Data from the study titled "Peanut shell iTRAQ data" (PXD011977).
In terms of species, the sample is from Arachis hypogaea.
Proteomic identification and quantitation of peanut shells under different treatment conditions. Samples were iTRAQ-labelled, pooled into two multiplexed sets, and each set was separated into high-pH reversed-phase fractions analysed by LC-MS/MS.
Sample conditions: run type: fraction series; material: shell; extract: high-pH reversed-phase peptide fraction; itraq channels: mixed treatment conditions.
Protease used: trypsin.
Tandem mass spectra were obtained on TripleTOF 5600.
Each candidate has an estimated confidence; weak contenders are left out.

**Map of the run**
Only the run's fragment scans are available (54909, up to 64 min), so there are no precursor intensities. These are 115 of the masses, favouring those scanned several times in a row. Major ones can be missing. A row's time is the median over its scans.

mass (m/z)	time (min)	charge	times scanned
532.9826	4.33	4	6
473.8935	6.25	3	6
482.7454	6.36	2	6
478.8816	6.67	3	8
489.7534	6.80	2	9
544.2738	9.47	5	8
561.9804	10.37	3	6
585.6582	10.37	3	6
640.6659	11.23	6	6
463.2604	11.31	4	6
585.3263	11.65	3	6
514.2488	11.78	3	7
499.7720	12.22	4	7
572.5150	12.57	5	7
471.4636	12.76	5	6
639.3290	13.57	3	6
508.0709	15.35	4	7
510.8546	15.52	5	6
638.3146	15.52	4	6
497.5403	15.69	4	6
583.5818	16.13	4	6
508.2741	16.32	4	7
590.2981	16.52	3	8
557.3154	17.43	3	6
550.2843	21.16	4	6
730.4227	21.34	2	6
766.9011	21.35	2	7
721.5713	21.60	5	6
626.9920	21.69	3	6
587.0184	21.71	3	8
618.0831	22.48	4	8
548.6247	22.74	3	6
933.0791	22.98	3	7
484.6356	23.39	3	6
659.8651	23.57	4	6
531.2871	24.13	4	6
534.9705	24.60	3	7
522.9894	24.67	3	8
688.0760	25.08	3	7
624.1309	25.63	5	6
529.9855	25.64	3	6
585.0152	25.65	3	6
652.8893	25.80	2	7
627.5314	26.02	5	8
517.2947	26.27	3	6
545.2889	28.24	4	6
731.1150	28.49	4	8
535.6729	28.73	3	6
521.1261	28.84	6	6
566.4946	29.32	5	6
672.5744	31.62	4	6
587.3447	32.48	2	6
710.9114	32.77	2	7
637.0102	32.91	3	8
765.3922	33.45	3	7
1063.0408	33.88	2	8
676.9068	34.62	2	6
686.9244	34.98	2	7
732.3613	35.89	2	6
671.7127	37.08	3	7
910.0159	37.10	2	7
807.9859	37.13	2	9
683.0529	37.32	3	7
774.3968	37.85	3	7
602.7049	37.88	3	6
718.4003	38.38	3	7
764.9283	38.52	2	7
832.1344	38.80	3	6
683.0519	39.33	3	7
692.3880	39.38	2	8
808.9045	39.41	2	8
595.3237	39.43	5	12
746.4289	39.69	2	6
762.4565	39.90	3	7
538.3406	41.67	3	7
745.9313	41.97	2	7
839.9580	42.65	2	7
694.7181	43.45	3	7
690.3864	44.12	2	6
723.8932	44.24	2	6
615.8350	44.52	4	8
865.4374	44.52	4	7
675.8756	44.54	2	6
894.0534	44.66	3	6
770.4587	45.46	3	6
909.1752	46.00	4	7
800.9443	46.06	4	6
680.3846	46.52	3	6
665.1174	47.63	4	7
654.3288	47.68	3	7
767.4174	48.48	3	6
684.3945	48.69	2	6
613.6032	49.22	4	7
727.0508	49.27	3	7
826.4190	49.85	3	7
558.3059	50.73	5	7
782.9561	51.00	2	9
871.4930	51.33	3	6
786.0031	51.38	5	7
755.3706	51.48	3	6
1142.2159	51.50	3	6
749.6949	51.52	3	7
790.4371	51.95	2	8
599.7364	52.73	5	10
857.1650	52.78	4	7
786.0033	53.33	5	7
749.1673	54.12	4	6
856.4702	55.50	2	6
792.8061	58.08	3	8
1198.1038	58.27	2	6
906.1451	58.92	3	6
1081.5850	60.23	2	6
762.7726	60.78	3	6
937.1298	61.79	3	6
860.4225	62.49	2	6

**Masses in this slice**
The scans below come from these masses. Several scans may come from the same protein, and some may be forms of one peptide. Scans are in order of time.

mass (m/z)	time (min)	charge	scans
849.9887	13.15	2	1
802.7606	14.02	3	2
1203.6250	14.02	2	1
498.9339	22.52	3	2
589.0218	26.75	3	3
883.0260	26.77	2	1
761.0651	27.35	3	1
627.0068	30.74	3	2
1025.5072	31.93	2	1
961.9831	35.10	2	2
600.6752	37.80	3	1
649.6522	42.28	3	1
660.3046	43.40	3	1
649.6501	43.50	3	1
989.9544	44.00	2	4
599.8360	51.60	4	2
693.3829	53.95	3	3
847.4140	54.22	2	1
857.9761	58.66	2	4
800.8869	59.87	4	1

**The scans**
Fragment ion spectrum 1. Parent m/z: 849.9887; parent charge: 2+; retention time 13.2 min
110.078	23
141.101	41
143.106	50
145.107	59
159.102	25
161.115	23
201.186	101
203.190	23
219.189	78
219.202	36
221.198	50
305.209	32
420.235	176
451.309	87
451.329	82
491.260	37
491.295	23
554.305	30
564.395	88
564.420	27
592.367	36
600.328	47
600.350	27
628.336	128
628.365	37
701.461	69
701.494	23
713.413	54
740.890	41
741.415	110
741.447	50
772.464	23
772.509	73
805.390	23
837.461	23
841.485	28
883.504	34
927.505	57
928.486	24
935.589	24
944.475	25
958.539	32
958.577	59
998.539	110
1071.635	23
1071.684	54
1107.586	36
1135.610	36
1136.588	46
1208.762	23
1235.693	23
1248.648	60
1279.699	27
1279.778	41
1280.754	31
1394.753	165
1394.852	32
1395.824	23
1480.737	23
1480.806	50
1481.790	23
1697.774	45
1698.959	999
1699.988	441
Putative peptide: [iTRAQ8plex]-DAHLWAHIK[iTRAQ8plex]
Confidence: 0.99
Labelled peaks: 451.309 -> y1; 564.395 -> y2; 701.461 -> y3; 772.509 -> y4; 958.577 -> y5; 1279.778 -> y8; 420.235 -> b1; 628.336 -> b3; 741.415 -> b4; 927.505 -> b5; 998.539 -> b6; 1135.610 -> b7; 600.350 -> a3; 841.485 -> p-NH3++

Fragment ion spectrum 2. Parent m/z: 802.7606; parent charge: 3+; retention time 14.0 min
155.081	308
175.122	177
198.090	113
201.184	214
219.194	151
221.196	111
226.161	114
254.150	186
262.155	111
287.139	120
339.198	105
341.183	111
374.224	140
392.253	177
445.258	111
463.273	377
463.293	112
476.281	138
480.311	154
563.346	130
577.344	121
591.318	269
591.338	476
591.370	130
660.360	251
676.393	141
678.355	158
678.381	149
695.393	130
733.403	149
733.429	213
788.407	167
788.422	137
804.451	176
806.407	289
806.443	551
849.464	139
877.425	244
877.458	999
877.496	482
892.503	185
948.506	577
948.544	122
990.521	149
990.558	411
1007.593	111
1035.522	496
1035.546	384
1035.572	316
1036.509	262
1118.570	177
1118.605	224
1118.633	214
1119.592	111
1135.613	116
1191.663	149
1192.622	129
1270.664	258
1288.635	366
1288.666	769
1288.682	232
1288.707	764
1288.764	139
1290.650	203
Putative peptide: [iTRAQ8plex]-SAQSQALQPGVSGSAGVTTLSR
Confidence: 0.99
Labelled peaks: 175.122 -> y1; 262.155 -> y2; 476.281 -> y4; 676.393 -> y6; 733.429 -> y7; 804.451 -> y8; 948.506 -> y10; 1035.546 -> y11; 1288.682 -> y14; 463.273 -> b2; 591.338 -> b3; 678.381 -> b4; 806.443 -> b5; 877.458 -> b6; 990.558 -> b7; 1118.605 -> b8; 1270.664 -> y14-H2O; 660.360 -> b4-H2O; 788.422 -> b5-H2O; 563.346 -> a3; 254.150 -> PGV internal; 341.183 -> PGVS internal

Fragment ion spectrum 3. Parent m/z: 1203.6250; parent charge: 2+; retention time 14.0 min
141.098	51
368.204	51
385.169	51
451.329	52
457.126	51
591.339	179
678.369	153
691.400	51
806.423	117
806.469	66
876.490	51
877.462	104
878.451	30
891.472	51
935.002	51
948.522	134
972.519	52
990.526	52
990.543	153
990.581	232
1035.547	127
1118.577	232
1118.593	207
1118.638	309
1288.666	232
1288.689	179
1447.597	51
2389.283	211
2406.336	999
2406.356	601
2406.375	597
Same neutral mass as scan 2, in a different charge state and at about the same time. Shared peaks include scan 2's b3, b4, b6, b7, b8, y10, y11 and y14.
Putative peptide: [iTRAQ8plex]-SAQSQALQPGVSGSAGVTTLSR
Confidence: 0.90
Labelled peaks: 891.472 -> y9; 948.522 -> y10; 1035.547 -> y11; 1288.689 -> y14; 972.519 -> y20++; 591.339 -> b3; 678.369 -> b4; 806.423 -> b5; 877.462 -> b6; 990.543 -> b7; 1118.593 -> b8

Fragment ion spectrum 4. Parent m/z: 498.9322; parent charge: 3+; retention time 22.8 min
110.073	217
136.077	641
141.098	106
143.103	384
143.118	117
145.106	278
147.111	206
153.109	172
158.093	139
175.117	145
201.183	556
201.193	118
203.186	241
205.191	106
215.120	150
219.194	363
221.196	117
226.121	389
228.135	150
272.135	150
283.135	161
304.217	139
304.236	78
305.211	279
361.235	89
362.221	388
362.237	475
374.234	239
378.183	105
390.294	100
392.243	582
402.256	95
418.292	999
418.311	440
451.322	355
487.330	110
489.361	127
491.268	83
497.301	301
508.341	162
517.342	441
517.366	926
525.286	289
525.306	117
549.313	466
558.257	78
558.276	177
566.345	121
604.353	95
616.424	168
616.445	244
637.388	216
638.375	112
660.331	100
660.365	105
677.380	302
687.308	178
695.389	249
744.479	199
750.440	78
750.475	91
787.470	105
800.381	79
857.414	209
Putative peptide: [iTRAQ8plex]-GYIGIEYYGR
Confidence: 0.50
Could also be: [iTRAQ8plex]-GYLGLEYYGR [0.25]; [iTRAQ8plex]-GYIGLEYYGR [0.25]
Labelled peaks for the first candidate: 175.117 -> y1; 558.276 -> y4; 687.308 -> y5; 800.381 -> y6; 857.414 -> y7; 362.237 -> b1; 525.306 -> b2; 638.375 -> b3; 695.389 -> b4; 158.093 -> y1-NH3; 378.183 -> y3-NH3; 677.380 -> b4-H2O; 497.301 -> a2; 136.077 -> imm(Y); 305.211 -> tag ion

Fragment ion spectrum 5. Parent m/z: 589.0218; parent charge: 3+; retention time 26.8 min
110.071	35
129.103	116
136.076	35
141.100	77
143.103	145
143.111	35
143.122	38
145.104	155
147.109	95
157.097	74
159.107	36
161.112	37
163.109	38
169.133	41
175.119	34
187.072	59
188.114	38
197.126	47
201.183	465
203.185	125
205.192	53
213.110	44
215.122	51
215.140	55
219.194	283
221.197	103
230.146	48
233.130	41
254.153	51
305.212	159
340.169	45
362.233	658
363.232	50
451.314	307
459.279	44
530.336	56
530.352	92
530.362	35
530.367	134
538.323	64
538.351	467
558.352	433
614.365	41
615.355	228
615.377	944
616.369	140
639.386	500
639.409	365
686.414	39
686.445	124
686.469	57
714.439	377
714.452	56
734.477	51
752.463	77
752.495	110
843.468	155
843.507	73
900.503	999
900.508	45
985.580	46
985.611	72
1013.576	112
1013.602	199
Putative peptide: [iTRAQ8plex]-GPVGVEGLLTSK[iTRAQ8plex]
Confidence: 0.99
Labelled peaks: 451.314 -> y1; 538.351 -> y2; 639.386 -> y3; 752.495 -> y4; 362.233 -> b1; 459.279 -> b2; 558.352 -> b3; 615.377 -> b4; 714.439 -> b5; 900.508 -> b7; 1013.602 -> b8; 734.477 -> y4-H2O; 530.362 -> a3; 686.445 -> a5; 129.103 -> VG-CO internal; 157.097 -> VG internal; 169.133 -> PV-CO internal; 187.072 -> EG internal; 197.126 -> PV internal; 215.140 -> LT internal; 305.212 -> tag ion

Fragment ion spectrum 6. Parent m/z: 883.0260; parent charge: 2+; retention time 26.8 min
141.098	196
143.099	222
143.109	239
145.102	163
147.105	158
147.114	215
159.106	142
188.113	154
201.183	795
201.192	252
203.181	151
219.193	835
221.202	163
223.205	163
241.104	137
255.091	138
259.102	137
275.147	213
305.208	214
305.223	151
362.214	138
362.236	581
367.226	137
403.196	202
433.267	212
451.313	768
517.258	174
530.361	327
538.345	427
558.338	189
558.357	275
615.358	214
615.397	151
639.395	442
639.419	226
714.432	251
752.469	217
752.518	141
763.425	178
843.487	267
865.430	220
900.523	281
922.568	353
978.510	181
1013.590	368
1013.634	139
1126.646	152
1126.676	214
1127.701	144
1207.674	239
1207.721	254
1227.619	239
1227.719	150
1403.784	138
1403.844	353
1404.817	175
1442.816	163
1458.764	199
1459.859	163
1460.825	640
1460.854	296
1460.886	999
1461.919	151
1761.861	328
The same neutral mass as scan 5, at another charge and at about the same time. Shared peaks include scan 5's b1, b3, b5, b7, b8, y1, y2 and y3.
Putative peptide: [iTRAQ8plex]-GPVGVEGLLTSK[iTRAQ8plex]
Confidence: 0.99
Labelled peaks: 451.313 -> y1; 538.345 -> y2; 639.395 -> y3; 752.469 -> y4; 1207.721 -> y9; 1403.844 -> y11; 362.236 -> b1; 558.357 -> b3; 714.432 -> b5; 843.487 -> b6; 900.523 -> b7; 1013.590 -> b8; 1126.676 -> b9; 1227.719 -> b10; 530.361 -> a3

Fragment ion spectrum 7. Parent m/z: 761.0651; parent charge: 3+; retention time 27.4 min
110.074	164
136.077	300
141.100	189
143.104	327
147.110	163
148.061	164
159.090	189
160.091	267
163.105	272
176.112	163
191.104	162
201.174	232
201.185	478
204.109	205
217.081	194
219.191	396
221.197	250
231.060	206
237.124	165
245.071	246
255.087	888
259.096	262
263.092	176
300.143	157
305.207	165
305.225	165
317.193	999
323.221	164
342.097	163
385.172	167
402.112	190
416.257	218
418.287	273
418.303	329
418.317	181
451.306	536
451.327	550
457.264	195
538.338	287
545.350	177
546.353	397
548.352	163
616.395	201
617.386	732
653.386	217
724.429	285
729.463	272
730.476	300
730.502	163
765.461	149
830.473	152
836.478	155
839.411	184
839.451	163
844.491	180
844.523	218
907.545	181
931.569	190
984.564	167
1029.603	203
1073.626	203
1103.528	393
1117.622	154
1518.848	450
Putative peptide: no confident match

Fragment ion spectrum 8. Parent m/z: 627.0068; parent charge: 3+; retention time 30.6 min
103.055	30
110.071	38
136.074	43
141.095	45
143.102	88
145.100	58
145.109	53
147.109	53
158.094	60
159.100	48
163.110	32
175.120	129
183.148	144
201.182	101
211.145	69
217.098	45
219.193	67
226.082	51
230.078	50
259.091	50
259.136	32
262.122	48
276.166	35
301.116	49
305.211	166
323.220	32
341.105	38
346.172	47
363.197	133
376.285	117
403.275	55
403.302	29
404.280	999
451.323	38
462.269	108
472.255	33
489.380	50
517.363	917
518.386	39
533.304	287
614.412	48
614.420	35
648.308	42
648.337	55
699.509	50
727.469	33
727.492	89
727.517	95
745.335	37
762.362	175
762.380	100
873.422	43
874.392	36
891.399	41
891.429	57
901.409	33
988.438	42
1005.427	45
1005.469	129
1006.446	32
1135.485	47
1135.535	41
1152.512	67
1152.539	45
Putative peptide: [iTRAQ8plex]-VIPIFNENDAVSTR
Confidence: 0.99
Labelled peaks: 175.120 -> y1; 276.166 -> y2; 363.197 -> y3; 462.269 -> y4; 533.304 -> y5; 648.337 -> y6; 762.380 -> y7; 891.429 -> y8; 1005.469 -> y9; 1152.539 -> y10; 404.280 -> b1; 517.363 -> b2; 614.420 -> b3; 727.492 -> b4; 158.094 -> y1-NH3; 259.136 -> y2-NH3; 346.172 -> y3-NH3; 745.335 -> y7-NH3; 873.422 -> y8-H2O; 874.392 -> y8-NH3; 988.438 -> y9-NH3; 1135.485 -> y10-NH3; 376.285 -> a1; 489.380 -> a2; 699.509 -> a4; 211.145 -> IP internal; 230.078 -> ND internal; 301.116 -> NDA internal; 472.255 -> PIFN internal; 305.211 -> tag ion

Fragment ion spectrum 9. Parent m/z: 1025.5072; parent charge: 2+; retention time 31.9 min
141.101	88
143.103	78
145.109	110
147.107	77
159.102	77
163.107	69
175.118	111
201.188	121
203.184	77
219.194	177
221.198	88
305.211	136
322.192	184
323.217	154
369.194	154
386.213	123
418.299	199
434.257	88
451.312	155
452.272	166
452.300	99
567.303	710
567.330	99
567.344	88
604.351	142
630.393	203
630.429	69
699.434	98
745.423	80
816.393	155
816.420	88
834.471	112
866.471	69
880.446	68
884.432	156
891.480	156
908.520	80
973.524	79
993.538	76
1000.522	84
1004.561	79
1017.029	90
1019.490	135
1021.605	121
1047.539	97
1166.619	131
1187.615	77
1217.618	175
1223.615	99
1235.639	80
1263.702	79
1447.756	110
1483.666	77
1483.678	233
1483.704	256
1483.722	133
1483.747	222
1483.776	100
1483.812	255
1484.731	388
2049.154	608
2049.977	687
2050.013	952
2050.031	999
Putative peptide: [iTRAQ8plex]-FDPYGPPGVPGFEPNR
Confidence: 0.90
Labelled peaks: 175.118 -> y1; 386.213 -> y3; 816.393 -> y7; 1223.615 -> y12; 1483.722 -> y14; 452.272 -> b1; 567.303 -> b2; 884.432 -> b5; 369.194 -> y3-NH3; 2050.013 -> p; 305.211 -> tag ion

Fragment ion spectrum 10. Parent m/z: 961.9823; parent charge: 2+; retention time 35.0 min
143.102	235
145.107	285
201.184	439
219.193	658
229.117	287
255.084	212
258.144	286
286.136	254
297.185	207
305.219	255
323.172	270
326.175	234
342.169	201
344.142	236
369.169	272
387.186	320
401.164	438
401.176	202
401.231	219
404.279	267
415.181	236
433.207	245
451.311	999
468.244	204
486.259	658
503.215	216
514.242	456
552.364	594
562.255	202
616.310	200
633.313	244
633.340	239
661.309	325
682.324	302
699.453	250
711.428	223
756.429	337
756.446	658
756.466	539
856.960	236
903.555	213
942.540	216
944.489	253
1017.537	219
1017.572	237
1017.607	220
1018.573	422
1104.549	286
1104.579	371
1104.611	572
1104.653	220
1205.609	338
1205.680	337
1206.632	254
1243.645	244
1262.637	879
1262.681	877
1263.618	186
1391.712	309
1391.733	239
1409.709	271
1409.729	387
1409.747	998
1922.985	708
Putative peptide: VEDGIFGTSGGFGFTK[iTRAQ8plex]
Confidence: 0.99
Labelled peaks: 451.311 -> y1; 552.364 -> y2; 756.446 -> y4; 1017.572 -> y7; 1104.611 -> y8; 1262.681 -> y10; 1409.729 -> y11; 229.117 -> b2; 344.142 -> b3; 401.164 -> b4; 514.242 -> b5; 661.309 -> b6; 942.540 -> y6-H2O; 1391.733 -> y11-H2O; 286.136 -> DGI internal; 415.181 -> EDGI internal; 433.207 -> DGIF internal

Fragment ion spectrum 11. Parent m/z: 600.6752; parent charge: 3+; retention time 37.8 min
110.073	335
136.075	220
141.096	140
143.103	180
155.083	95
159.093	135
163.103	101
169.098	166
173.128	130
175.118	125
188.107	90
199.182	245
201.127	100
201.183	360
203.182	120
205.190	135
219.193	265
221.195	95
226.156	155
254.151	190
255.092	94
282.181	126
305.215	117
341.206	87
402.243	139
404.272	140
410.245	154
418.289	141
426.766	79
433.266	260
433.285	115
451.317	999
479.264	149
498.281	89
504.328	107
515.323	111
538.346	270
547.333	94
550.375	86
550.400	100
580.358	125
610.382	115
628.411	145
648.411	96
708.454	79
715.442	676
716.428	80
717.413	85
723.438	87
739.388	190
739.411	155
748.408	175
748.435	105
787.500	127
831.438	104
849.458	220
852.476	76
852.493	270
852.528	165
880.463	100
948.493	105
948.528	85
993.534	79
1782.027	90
Putative peptide: [iTRAQ8plex]-QLSDTVHSLLNLR
Confidence: 0.99
Labelled peaks: 175.118 -> y1; 402.243 -> y3; 515.323 -> y4; 628.411 -> y5; 715.442 -> y6; 852.493 -> y7; 433.266 -> b1; 748.408 -> b4; 849.458 -> b5; 948.528 -> b6; 831.438 -> b5-H2O; 110.073 -> imm(H)

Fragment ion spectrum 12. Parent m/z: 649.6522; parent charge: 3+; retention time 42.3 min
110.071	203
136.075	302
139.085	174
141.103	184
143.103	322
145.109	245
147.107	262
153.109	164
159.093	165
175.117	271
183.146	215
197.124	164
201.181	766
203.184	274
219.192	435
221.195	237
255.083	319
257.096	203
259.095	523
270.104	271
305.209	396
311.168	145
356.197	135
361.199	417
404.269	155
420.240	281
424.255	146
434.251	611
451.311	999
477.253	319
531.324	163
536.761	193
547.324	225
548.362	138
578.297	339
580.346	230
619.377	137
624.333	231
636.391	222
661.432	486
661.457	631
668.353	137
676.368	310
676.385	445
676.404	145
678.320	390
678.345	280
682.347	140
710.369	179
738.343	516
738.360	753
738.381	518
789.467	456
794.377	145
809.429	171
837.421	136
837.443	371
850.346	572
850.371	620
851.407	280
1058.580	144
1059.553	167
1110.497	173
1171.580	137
Putative peptide: [iTRAQ8plex]-N[Deamidated]GFNVFLGN[Deamidated]STEWR
Confidence: 0.98
Labelled peaks: 175.117 -> y1; 361.199 -> y2; 678.320 -> y5; 850.371 -> y7; 420.240 -> b1; 477.253 -> b2; 624.333 -> b3; 738.381 -> b4; 837.443 -> b5; 159.093 -> imm(W)

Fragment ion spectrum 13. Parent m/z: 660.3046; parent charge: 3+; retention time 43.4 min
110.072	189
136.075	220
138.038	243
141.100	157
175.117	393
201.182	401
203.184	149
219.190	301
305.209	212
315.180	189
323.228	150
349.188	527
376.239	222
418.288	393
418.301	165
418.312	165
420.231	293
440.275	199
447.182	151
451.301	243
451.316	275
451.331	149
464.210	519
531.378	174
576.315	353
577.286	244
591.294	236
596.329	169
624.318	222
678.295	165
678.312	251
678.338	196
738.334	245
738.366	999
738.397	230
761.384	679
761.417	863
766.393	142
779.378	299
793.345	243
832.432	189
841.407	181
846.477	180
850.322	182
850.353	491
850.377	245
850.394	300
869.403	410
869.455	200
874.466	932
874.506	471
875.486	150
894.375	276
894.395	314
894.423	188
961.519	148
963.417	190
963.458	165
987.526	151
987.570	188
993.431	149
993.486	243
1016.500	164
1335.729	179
Putative peptide: [iTRAQ8plex]-N[Deamidated]GFNMFLGN[Deamidated]STEWR
Confidence: 0.98
Labelled peaks: 175.117 -> y1; 591.294 -> y4; 678.312 -> y5; 793.345 -> y6; 850.377 -> y7; 963.458 -> y8; 678.295 -> y11++; 420.231 -> b1; 624.318 -> b3; 738.366 -> b4; 869.403 -> b5; 1016.500 -> b6; 596.329 -> a3; 841.407 -> a5; 305.209 -> tag ion

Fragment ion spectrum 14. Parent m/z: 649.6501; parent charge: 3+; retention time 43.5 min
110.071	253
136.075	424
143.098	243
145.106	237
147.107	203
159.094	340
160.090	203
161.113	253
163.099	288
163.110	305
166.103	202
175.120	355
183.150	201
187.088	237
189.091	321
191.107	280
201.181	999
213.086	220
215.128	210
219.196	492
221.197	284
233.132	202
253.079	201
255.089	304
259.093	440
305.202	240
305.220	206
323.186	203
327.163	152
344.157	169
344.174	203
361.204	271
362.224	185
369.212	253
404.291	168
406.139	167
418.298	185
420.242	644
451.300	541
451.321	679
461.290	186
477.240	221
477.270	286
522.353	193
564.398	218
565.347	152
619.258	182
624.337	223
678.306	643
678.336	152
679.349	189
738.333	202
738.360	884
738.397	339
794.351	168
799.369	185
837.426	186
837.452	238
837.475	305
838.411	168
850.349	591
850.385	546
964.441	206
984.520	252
Same precursor as scan 12. Shared peaks include scan 12's b1, b3, b5, y1, y2 and y7.
Putative peptide: [iTRAQ8plex]-N[Deamidated]GFNVFLGN[Deamidated]STEWR
Confidence: 0.99
Labelled peaks: 175.120 -> y1; 361.204 -> y2; 678.336 -> y5; 850.385 -> y7; 420.242 -> b1; 477.270 -> b2; 624.337 -> b3; 738.360 -> b4; 837.452 -> b5; 984.520 -> b6; 344.174 -> y2-NH3; 159.094 -> imm(W)

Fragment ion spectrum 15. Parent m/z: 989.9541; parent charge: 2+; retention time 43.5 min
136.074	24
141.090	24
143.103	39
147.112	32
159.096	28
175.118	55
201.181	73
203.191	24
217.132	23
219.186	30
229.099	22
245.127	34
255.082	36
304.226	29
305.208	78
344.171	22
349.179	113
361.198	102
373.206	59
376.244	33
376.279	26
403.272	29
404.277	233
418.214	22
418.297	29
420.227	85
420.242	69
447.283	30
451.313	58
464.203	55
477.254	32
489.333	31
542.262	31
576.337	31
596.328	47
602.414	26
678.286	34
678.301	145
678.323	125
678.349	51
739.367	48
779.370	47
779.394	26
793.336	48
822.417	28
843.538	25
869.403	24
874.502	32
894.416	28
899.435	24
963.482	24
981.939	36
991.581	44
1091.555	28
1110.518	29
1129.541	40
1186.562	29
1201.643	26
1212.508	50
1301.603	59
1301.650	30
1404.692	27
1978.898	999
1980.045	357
Same neutral mass as scan 13, in a different charge state and at about the same time. Recurring here: scan 13's b5, y1, y5, y6 and y11++.
Putative peptide: [iTRAQ8plex]-N[Deamidated]GFNMFLGN[Deamidated]STEWR
Confidence: 0.98
Labelled peaks: 175.118 -> y1; 361.198 -> y2; 678.323 -> y5; 793.336 -> y6; 1110.518 -> y9; 678.301 -> y11++; 420.242 -> b1; 477.254 -> b2; 869.403 -> b5; 1129.541 -> b7; 1186.562 -> b8; 1301.603 -> b9; 344.171 -> y2-NH3; 596.328 -> a3; 305.208 -> tag ion

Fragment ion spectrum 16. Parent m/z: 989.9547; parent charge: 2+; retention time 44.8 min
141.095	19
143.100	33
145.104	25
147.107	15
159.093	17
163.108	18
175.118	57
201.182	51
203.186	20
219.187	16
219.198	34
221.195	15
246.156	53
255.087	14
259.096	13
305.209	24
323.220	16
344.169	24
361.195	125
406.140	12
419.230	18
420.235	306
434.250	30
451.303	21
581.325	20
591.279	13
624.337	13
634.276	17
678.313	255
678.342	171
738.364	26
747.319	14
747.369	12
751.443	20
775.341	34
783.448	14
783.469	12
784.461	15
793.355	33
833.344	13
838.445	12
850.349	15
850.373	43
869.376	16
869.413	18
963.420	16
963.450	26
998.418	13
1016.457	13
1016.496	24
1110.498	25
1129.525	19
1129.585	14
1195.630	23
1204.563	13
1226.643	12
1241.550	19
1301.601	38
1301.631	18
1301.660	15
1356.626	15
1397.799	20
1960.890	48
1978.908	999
The same precursor as scan 15. Recurring here: scan 15's b1, b5, b9, y1, y2 and y5.
Putative peptide: [iTRAQ8plex]-N[Deamidated]GFNMFLGN[Deamidated]STEWR
Confidence: 0.99
Labelled peaks: 175.118 -> y1; 361.195 -> y2; 591.279 -> y4; 678.313 -> y5; 793.355 -> y6; 850.373 -> y7; 963.450 -> y8; 1241.550 -> y10; 420.235 -> b1; 624.337 -> b3; 738.364 -> b4; 869.413 -> b5; 1016.496 -> b6; 1129.585 -> b7; 1301.601 -> b9; 344.169 -> y2-NH3; 775.341 -> y6-H2O; 833.344 -> y7-NH3; 1978.908 -> p; 159.093 -> imm(W)

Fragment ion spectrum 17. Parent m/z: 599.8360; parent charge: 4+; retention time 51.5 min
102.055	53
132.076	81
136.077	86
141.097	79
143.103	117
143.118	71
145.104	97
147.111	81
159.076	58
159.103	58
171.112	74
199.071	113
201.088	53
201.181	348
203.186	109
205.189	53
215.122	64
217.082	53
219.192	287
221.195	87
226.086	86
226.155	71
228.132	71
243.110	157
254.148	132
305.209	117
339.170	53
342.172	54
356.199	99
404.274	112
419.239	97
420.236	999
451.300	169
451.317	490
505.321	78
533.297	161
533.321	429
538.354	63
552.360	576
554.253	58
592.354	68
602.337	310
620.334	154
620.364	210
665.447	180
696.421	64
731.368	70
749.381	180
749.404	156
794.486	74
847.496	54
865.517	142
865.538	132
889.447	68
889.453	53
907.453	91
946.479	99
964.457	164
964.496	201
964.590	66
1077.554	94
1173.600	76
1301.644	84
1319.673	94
Putative peptide: [iTRAQ8plex]-DLSETGGLNQLVAELTK[iTRAQ8plex]
Confidence: 0.99
Labelled peaks: 451.317 -> y1; 552.360 -> y2; 665.447 -> y3; 794.486 -> y4; 865.538 -> y5; 964.590 -> y6; 420.236 -> b1; 533.321 -> b2; 620.364 -> b3; 749.404 -> b4; 907.453 -> b6; 964.496 -> b7; 1077.554 -> b8; 1319.673 -> b10; 602.337 -> b3-H2O; 889.453 -> b6-H2O; 946.479 -> b7-H2O; 1173.600 -> b9-H2O; 1301.644 -> b10-H2O; 505.321 -> a2; 592.354 -> a3; 143.118 -> GL-CO internal; 159.076 -> TG internal; 171.112 -> GL internal; 199.071 -> SE-H2O internal; 201.088 -> AE internal; 217.082 -> SE internal; 228.132 -> LN internal; 102.055 -> imm(E); 305.209 -> tag ion

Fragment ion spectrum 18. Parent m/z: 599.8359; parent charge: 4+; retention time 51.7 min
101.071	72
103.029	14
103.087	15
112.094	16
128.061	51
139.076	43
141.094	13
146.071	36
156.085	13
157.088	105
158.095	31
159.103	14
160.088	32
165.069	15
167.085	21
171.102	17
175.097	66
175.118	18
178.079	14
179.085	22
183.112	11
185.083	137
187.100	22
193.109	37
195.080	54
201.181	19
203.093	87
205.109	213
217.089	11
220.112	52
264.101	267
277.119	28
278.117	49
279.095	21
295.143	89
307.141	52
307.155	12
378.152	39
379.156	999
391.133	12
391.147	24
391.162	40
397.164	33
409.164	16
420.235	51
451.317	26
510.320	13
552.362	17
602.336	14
Same precursor as scan 17 and at about the same time. The peaks in common include that scan's b1, y1 and y2.
Putative peptide: [iTRAQ8plex]-DLSETGGLNQLVAELTK[iTRAQ8plex]
Confidence: 0.60
Labelled peaks: 451.317 -> y1; 552.362 -> y2; 420.235 -> b1; 602.336 -> b3-H2O; 101.071 -> imm(Q)

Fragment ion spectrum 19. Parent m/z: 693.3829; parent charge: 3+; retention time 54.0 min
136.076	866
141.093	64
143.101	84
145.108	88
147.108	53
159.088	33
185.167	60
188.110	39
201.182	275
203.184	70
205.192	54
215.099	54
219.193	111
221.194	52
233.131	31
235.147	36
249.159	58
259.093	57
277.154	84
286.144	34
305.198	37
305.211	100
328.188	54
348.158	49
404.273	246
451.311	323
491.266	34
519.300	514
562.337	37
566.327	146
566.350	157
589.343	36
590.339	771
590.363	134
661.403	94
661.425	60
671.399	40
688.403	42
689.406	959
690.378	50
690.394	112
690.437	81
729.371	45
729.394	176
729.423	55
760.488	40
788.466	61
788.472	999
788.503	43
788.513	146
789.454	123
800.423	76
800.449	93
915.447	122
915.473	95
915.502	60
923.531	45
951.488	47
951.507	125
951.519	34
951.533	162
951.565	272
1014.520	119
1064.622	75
Putative peptide: [iTRAQ8plex]-VDAVVYLVDAYDK[iTRAQ8plex]
Confidence: 0.99
Labelled peaks: 451.311 -> y1; 566.350 -> y2; 729.423 -> y3; 800.449 -> y4; 915.473 -> y5; 1014.520 -> y6; 404.273 -> b1; 519.300 -> b2; 590.339 -> b3; 689.406 -> b4; 788.472 -> b5; 951.533 -> b6; 1064.622 -> b7; 671.399 -> b4-H2O; 562.337 -> a3; 215.099 -> VD internal; 249.159 -> YL-CO internal; 277.154 -> YL internal; 136.076 -> imm(Y); 305.211 -> tag ion

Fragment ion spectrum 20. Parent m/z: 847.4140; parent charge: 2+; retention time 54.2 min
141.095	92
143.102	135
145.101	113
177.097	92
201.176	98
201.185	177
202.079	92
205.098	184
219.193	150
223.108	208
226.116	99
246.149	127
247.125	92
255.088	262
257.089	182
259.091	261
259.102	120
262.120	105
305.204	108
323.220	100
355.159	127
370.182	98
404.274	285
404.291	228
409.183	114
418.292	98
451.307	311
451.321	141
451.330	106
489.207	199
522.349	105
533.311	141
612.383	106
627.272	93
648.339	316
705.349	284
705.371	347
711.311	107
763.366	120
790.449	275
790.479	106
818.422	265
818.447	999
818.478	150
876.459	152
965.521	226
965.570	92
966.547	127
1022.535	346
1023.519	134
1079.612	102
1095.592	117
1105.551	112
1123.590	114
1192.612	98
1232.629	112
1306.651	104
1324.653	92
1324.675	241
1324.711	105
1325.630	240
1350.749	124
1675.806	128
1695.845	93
Putative peptide: [iTRAQ8plex]-VEDGIFGTSGGFGF
Confidence: 0.99
Labelled peaks: 223.108 -> y2; 370.182 -> y3; 404.274 -> b1; 648.339 -> b3; 705.371 -> b4; 818.447 -> b5; 965.521 -> b6; 1022.535 -> b7; 1123.590 -> b8; 1324.675 -> b11; 205.098 -> y2-H2O; 409.183 -> y4-H2O; 711.311 -> y8-H2O; 1192.612 -> b9-H2O; 1306.651 -> b11-H2O; 1095.592 -> a8; 202.079 -> SGG internal; 262.120 -> GGF internal

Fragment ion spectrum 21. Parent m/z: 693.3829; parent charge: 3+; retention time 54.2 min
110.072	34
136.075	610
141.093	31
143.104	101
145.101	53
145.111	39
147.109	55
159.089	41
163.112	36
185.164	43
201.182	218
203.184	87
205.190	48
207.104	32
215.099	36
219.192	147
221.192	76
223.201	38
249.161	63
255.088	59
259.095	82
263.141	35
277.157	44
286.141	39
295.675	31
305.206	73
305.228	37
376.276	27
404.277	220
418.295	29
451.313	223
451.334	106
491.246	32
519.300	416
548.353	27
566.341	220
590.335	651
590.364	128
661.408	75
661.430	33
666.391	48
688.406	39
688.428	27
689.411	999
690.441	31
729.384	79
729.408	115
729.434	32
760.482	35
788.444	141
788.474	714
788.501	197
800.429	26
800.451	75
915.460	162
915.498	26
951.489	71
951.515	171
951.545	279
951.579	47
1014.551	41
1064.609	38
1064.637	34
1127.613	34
The same precursor as scan 19 and at about the same time. Shared peaks include that scan's b5, b6, b7, y1, y2, y3, y4 and y5.
Putative peptide: [iTRAQ8plex]-VDAVVYLVDAYDK[iTRAQ8plex]
Confidence: 0.99
Labelled peaks: 451.313 -> y1; 566.341 -> y2; 729.408 -> y3; 800.451 -> y4; 915.460 -> y5; 1014.551 -> y6; 1127.613 -> y7; 404.277 -> b1; 519.300 -> b2; 590.335 -> b3; 689.411 -> b4; 788.474 -> b5; 951.545 -> b6; 1064.637 -> b7; 376.276 -> a1; 661.408 -> a4; 760.482 -> a5; 215.099 -> VD internal; 491.246 -> YLVD internal; 136.075 -> imm(Y)

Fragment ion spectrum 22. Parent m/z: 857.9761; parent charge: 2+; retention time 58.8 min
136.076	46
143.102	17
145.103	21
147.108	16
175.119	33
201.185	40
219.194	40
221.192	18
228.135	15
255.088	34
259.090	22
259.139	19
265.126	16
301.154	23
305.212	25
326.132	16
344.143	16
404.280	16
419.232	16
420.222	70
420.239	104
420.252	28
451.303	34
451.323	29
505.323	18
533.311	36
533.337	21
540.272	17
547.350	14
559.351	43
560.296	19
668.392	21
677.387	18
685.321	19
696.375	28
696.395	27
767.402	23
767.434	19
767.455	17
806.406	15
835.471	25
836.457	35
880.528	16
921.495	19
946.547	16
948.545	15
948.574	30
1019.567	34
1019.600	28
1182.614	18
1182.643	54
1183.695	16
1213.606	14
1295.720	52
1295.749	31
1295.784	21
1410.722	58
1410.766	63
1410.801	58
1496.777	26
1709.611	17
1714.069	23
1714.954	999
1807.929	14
Putative peptide: [iTRAQ8plex]-DLYAIFEGLITR
Confidence: 0.99
Labelled peaks: 175.119 -> y1; 559.351 -> y5; 835.471 -> y7; 948.545 -> y8; 1019.600 -> y9; 1182.643 -> y10; 1295.749 -> y11; 420.239 -> b1; 696.395 -> b3; 767.434 -> b4; 259.139 -> y2-NH3; 505.323 -> a2; 668.392 -> a3; 136.076 -> imm(Y); 305.212 -> tag ion

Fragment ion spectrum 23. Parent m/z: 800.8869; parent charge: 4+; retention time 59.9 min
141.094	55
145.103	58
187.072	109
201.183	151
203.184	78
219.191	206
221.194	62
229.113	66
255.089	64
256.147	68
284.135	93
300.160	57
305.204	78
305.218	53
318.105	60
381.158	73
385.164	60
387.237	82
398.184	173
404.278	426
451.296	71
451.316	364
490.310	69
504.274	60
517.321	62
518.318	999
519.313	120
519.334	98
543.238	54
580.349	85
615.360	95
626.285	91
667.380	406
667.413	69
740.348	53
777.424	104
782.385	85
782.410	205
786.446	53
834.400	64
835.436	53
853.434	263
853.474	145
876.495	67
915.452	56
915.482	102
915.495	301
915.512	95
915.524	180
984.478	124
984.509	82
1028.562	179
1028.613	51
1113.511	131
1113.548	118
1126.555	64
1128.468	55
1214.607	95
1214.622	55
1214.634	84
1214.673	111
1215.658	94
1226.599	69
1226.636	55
Putative peptide: [iTRAQ8plex]-VNPWNIDAVADAMDSALEMADSEK[iTRAQ8plex]
Confidence: 0.99
Labelled peaks: 451.316 -> y1; 580.349 -> y2; 667.380 -> y3; 782.410 -> y4; 853.474 -> y5; 984.509 -> y6; 1113.548 -> y7; 1226.636 -> y8; 404.278 -> b1; 518.318 -> b2; 915.495 -> b5; 1028.562 -> b6; 1214.634 -> b8; 835.436 -> y5-H2O; 1126.555 -> b7-NH3; 187.072 -> DA internal; 284.135 -> PW internal; 626.285 -> PWNID internal

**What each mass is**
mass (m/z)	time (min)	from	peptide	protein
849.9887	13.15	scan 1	[iTRAQ8plex]-DAHLWAHIK[iTRAQ8plex]	Delta-1-pyrroline-5-carboxylate synthase (A0A445DGC5)
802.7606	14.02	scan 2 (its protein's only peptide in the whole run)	[iTRAQ8plex]-SAQSQALQPGVSGSAGVTTLSR	Peroxisomal membrane protein PEX14 (A0A445BPS1) (rests on one peptide)
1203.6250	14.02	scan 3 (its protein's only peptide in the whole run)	[iTRAQ8plex]-SAQSQALQPGVSGSAGVTTLSR	Peroxisomal membrane protein PEX14 (A0A445BPS1) (rests on one peptide)
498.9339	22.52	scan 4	[iTRAQ8plex]-GYIGIEYYGR (I or L uncertain)	alpha,alpha-trehalose-phosphate synthase (UDP-forming) (A0A444ZUN3)
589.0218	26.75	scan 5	[iTRAQ8plex]-GPVGVEGLLTSK[iTRAQ8plex]	Delta-1-pyrroline-5-carboxylate synthase (A0A445DGC5)
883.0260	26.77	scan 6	[iTRAQ8plex]-GPVGVEGLLTSK[iTRAQ8plex]	Delta-1-pyrroline-5-carboxylate synthase (A0A445DGC5)
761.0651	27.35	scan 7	no label	-
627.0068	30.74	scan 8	[iTRAQ8plex]-VIPIFNENDAVSTR	Delta-1-pyrroline-5-carboxylate synthase (A0A445DGC5)
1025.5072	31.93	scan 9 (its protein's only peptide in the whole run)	[iTRAQ8plex]-FDPYGPPGVPGFEPNR	PI31 proteasome regulator N-terminal domain-containing protein (A0A445D833) (rests on one peptide)
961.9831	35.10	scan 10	VEDGIFGTSGGFGFTK[iTRAQ8plex]	Photosystem II 22 kDa protein, chloroplastic (A0A444WQ52)
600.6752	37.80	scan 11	[iTRAQ8plex]-QLSDTVHSLLNLR	Delta-1-pyrroline-5-carboxylate synthase (A0A445DGC5)
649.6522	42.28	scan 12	[iTRAQ8plex]-N[Deamidated]GFNVFLGN[Deamidated]STEWR	Delta-1-pyrroline-5-carboxylate synthase (A0A445DGC5)
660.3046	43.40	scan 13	[iTRAQ8plex]-N[Deamidated]GFNMFLGN[Deamidated]STEWR	a variant or close relative of Delta-1-pyrroline-5-carboxylate synthase (A0A445DGC5)
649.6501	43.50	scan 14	[iTRAQ8plex]-N[Deamidated]GFNVFLGN[Deamidated]STEWR	Delta-1-pyrroline-5-carboxylate synthase (A0A445DGC5)
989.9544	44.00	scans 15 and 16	[iTRAQ8plex]-N[Deamidated]GFNMFLGN[Deamidated]STEWR	a variant or close relative of Delta-1-pyrroline-5-carboxylate synthase (A0A445DGC5)
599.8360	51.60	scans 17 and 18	[iTRAQ8plex]-DLSETGGLNQLVAELTK[iTRAQ8plex]	Delta-1-pyrroline-5-carboxylate synthase (A0A445DGC5)
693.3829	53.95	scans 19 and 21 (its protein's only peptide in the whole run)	[iTRAQ8plex]-VDAVVYLVDAYDK[iTRAQ8plex]	small monomeric GTPase (A0A444WPT5) (rests on one peptide)
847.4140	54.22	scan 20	[iTRAQ8plex]-VEDGIFGTSGGFGF	Photosystem II 22 kDa protein, chloroplastic (A0A444WQ52)
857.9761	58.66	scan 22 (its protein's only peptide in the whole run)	[iTRAQ8plex]-DLYAIFEGLITR	At4g15545-like C-terminal domain-containing protein (A0A445AX64) (rests on one peptide)
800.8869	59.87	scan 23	[iTRAQ8plex]-VNPWNIDAVADAMDSALEMADSEK[iTRAQ8plex]	alpha,alpha-trehalose-phosphate synthase (UDP-forming) (A0A444ZUN3)

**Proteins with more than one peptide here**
- Scans 1, 5, 6, 8, 11, 12, 13, 14, 15, 16 and 17: 7 peptides of Delta-1-pyrroline-5-carboxylate synthase (Ahy_A04g019607, A0A445DGC5) or of its close relatives. Scan 18 may belong here too.
- Scans 4 and 23: 2 peptides of alpha,alpha-trehalose-phosphate synthase (UDP-forming) (Ahy_B03g062446, A0A444ZUN3). These scans cover residues 289-298 and 498-521 of its 853 residues.
- Scans 10 and 20: 2 peptides of Photosystem II 22 kDa protein, chloroplastic (Ahy_Scaffold5g107771, A0A444WQ52). These scans cover residues 80-95 of its 271 residues.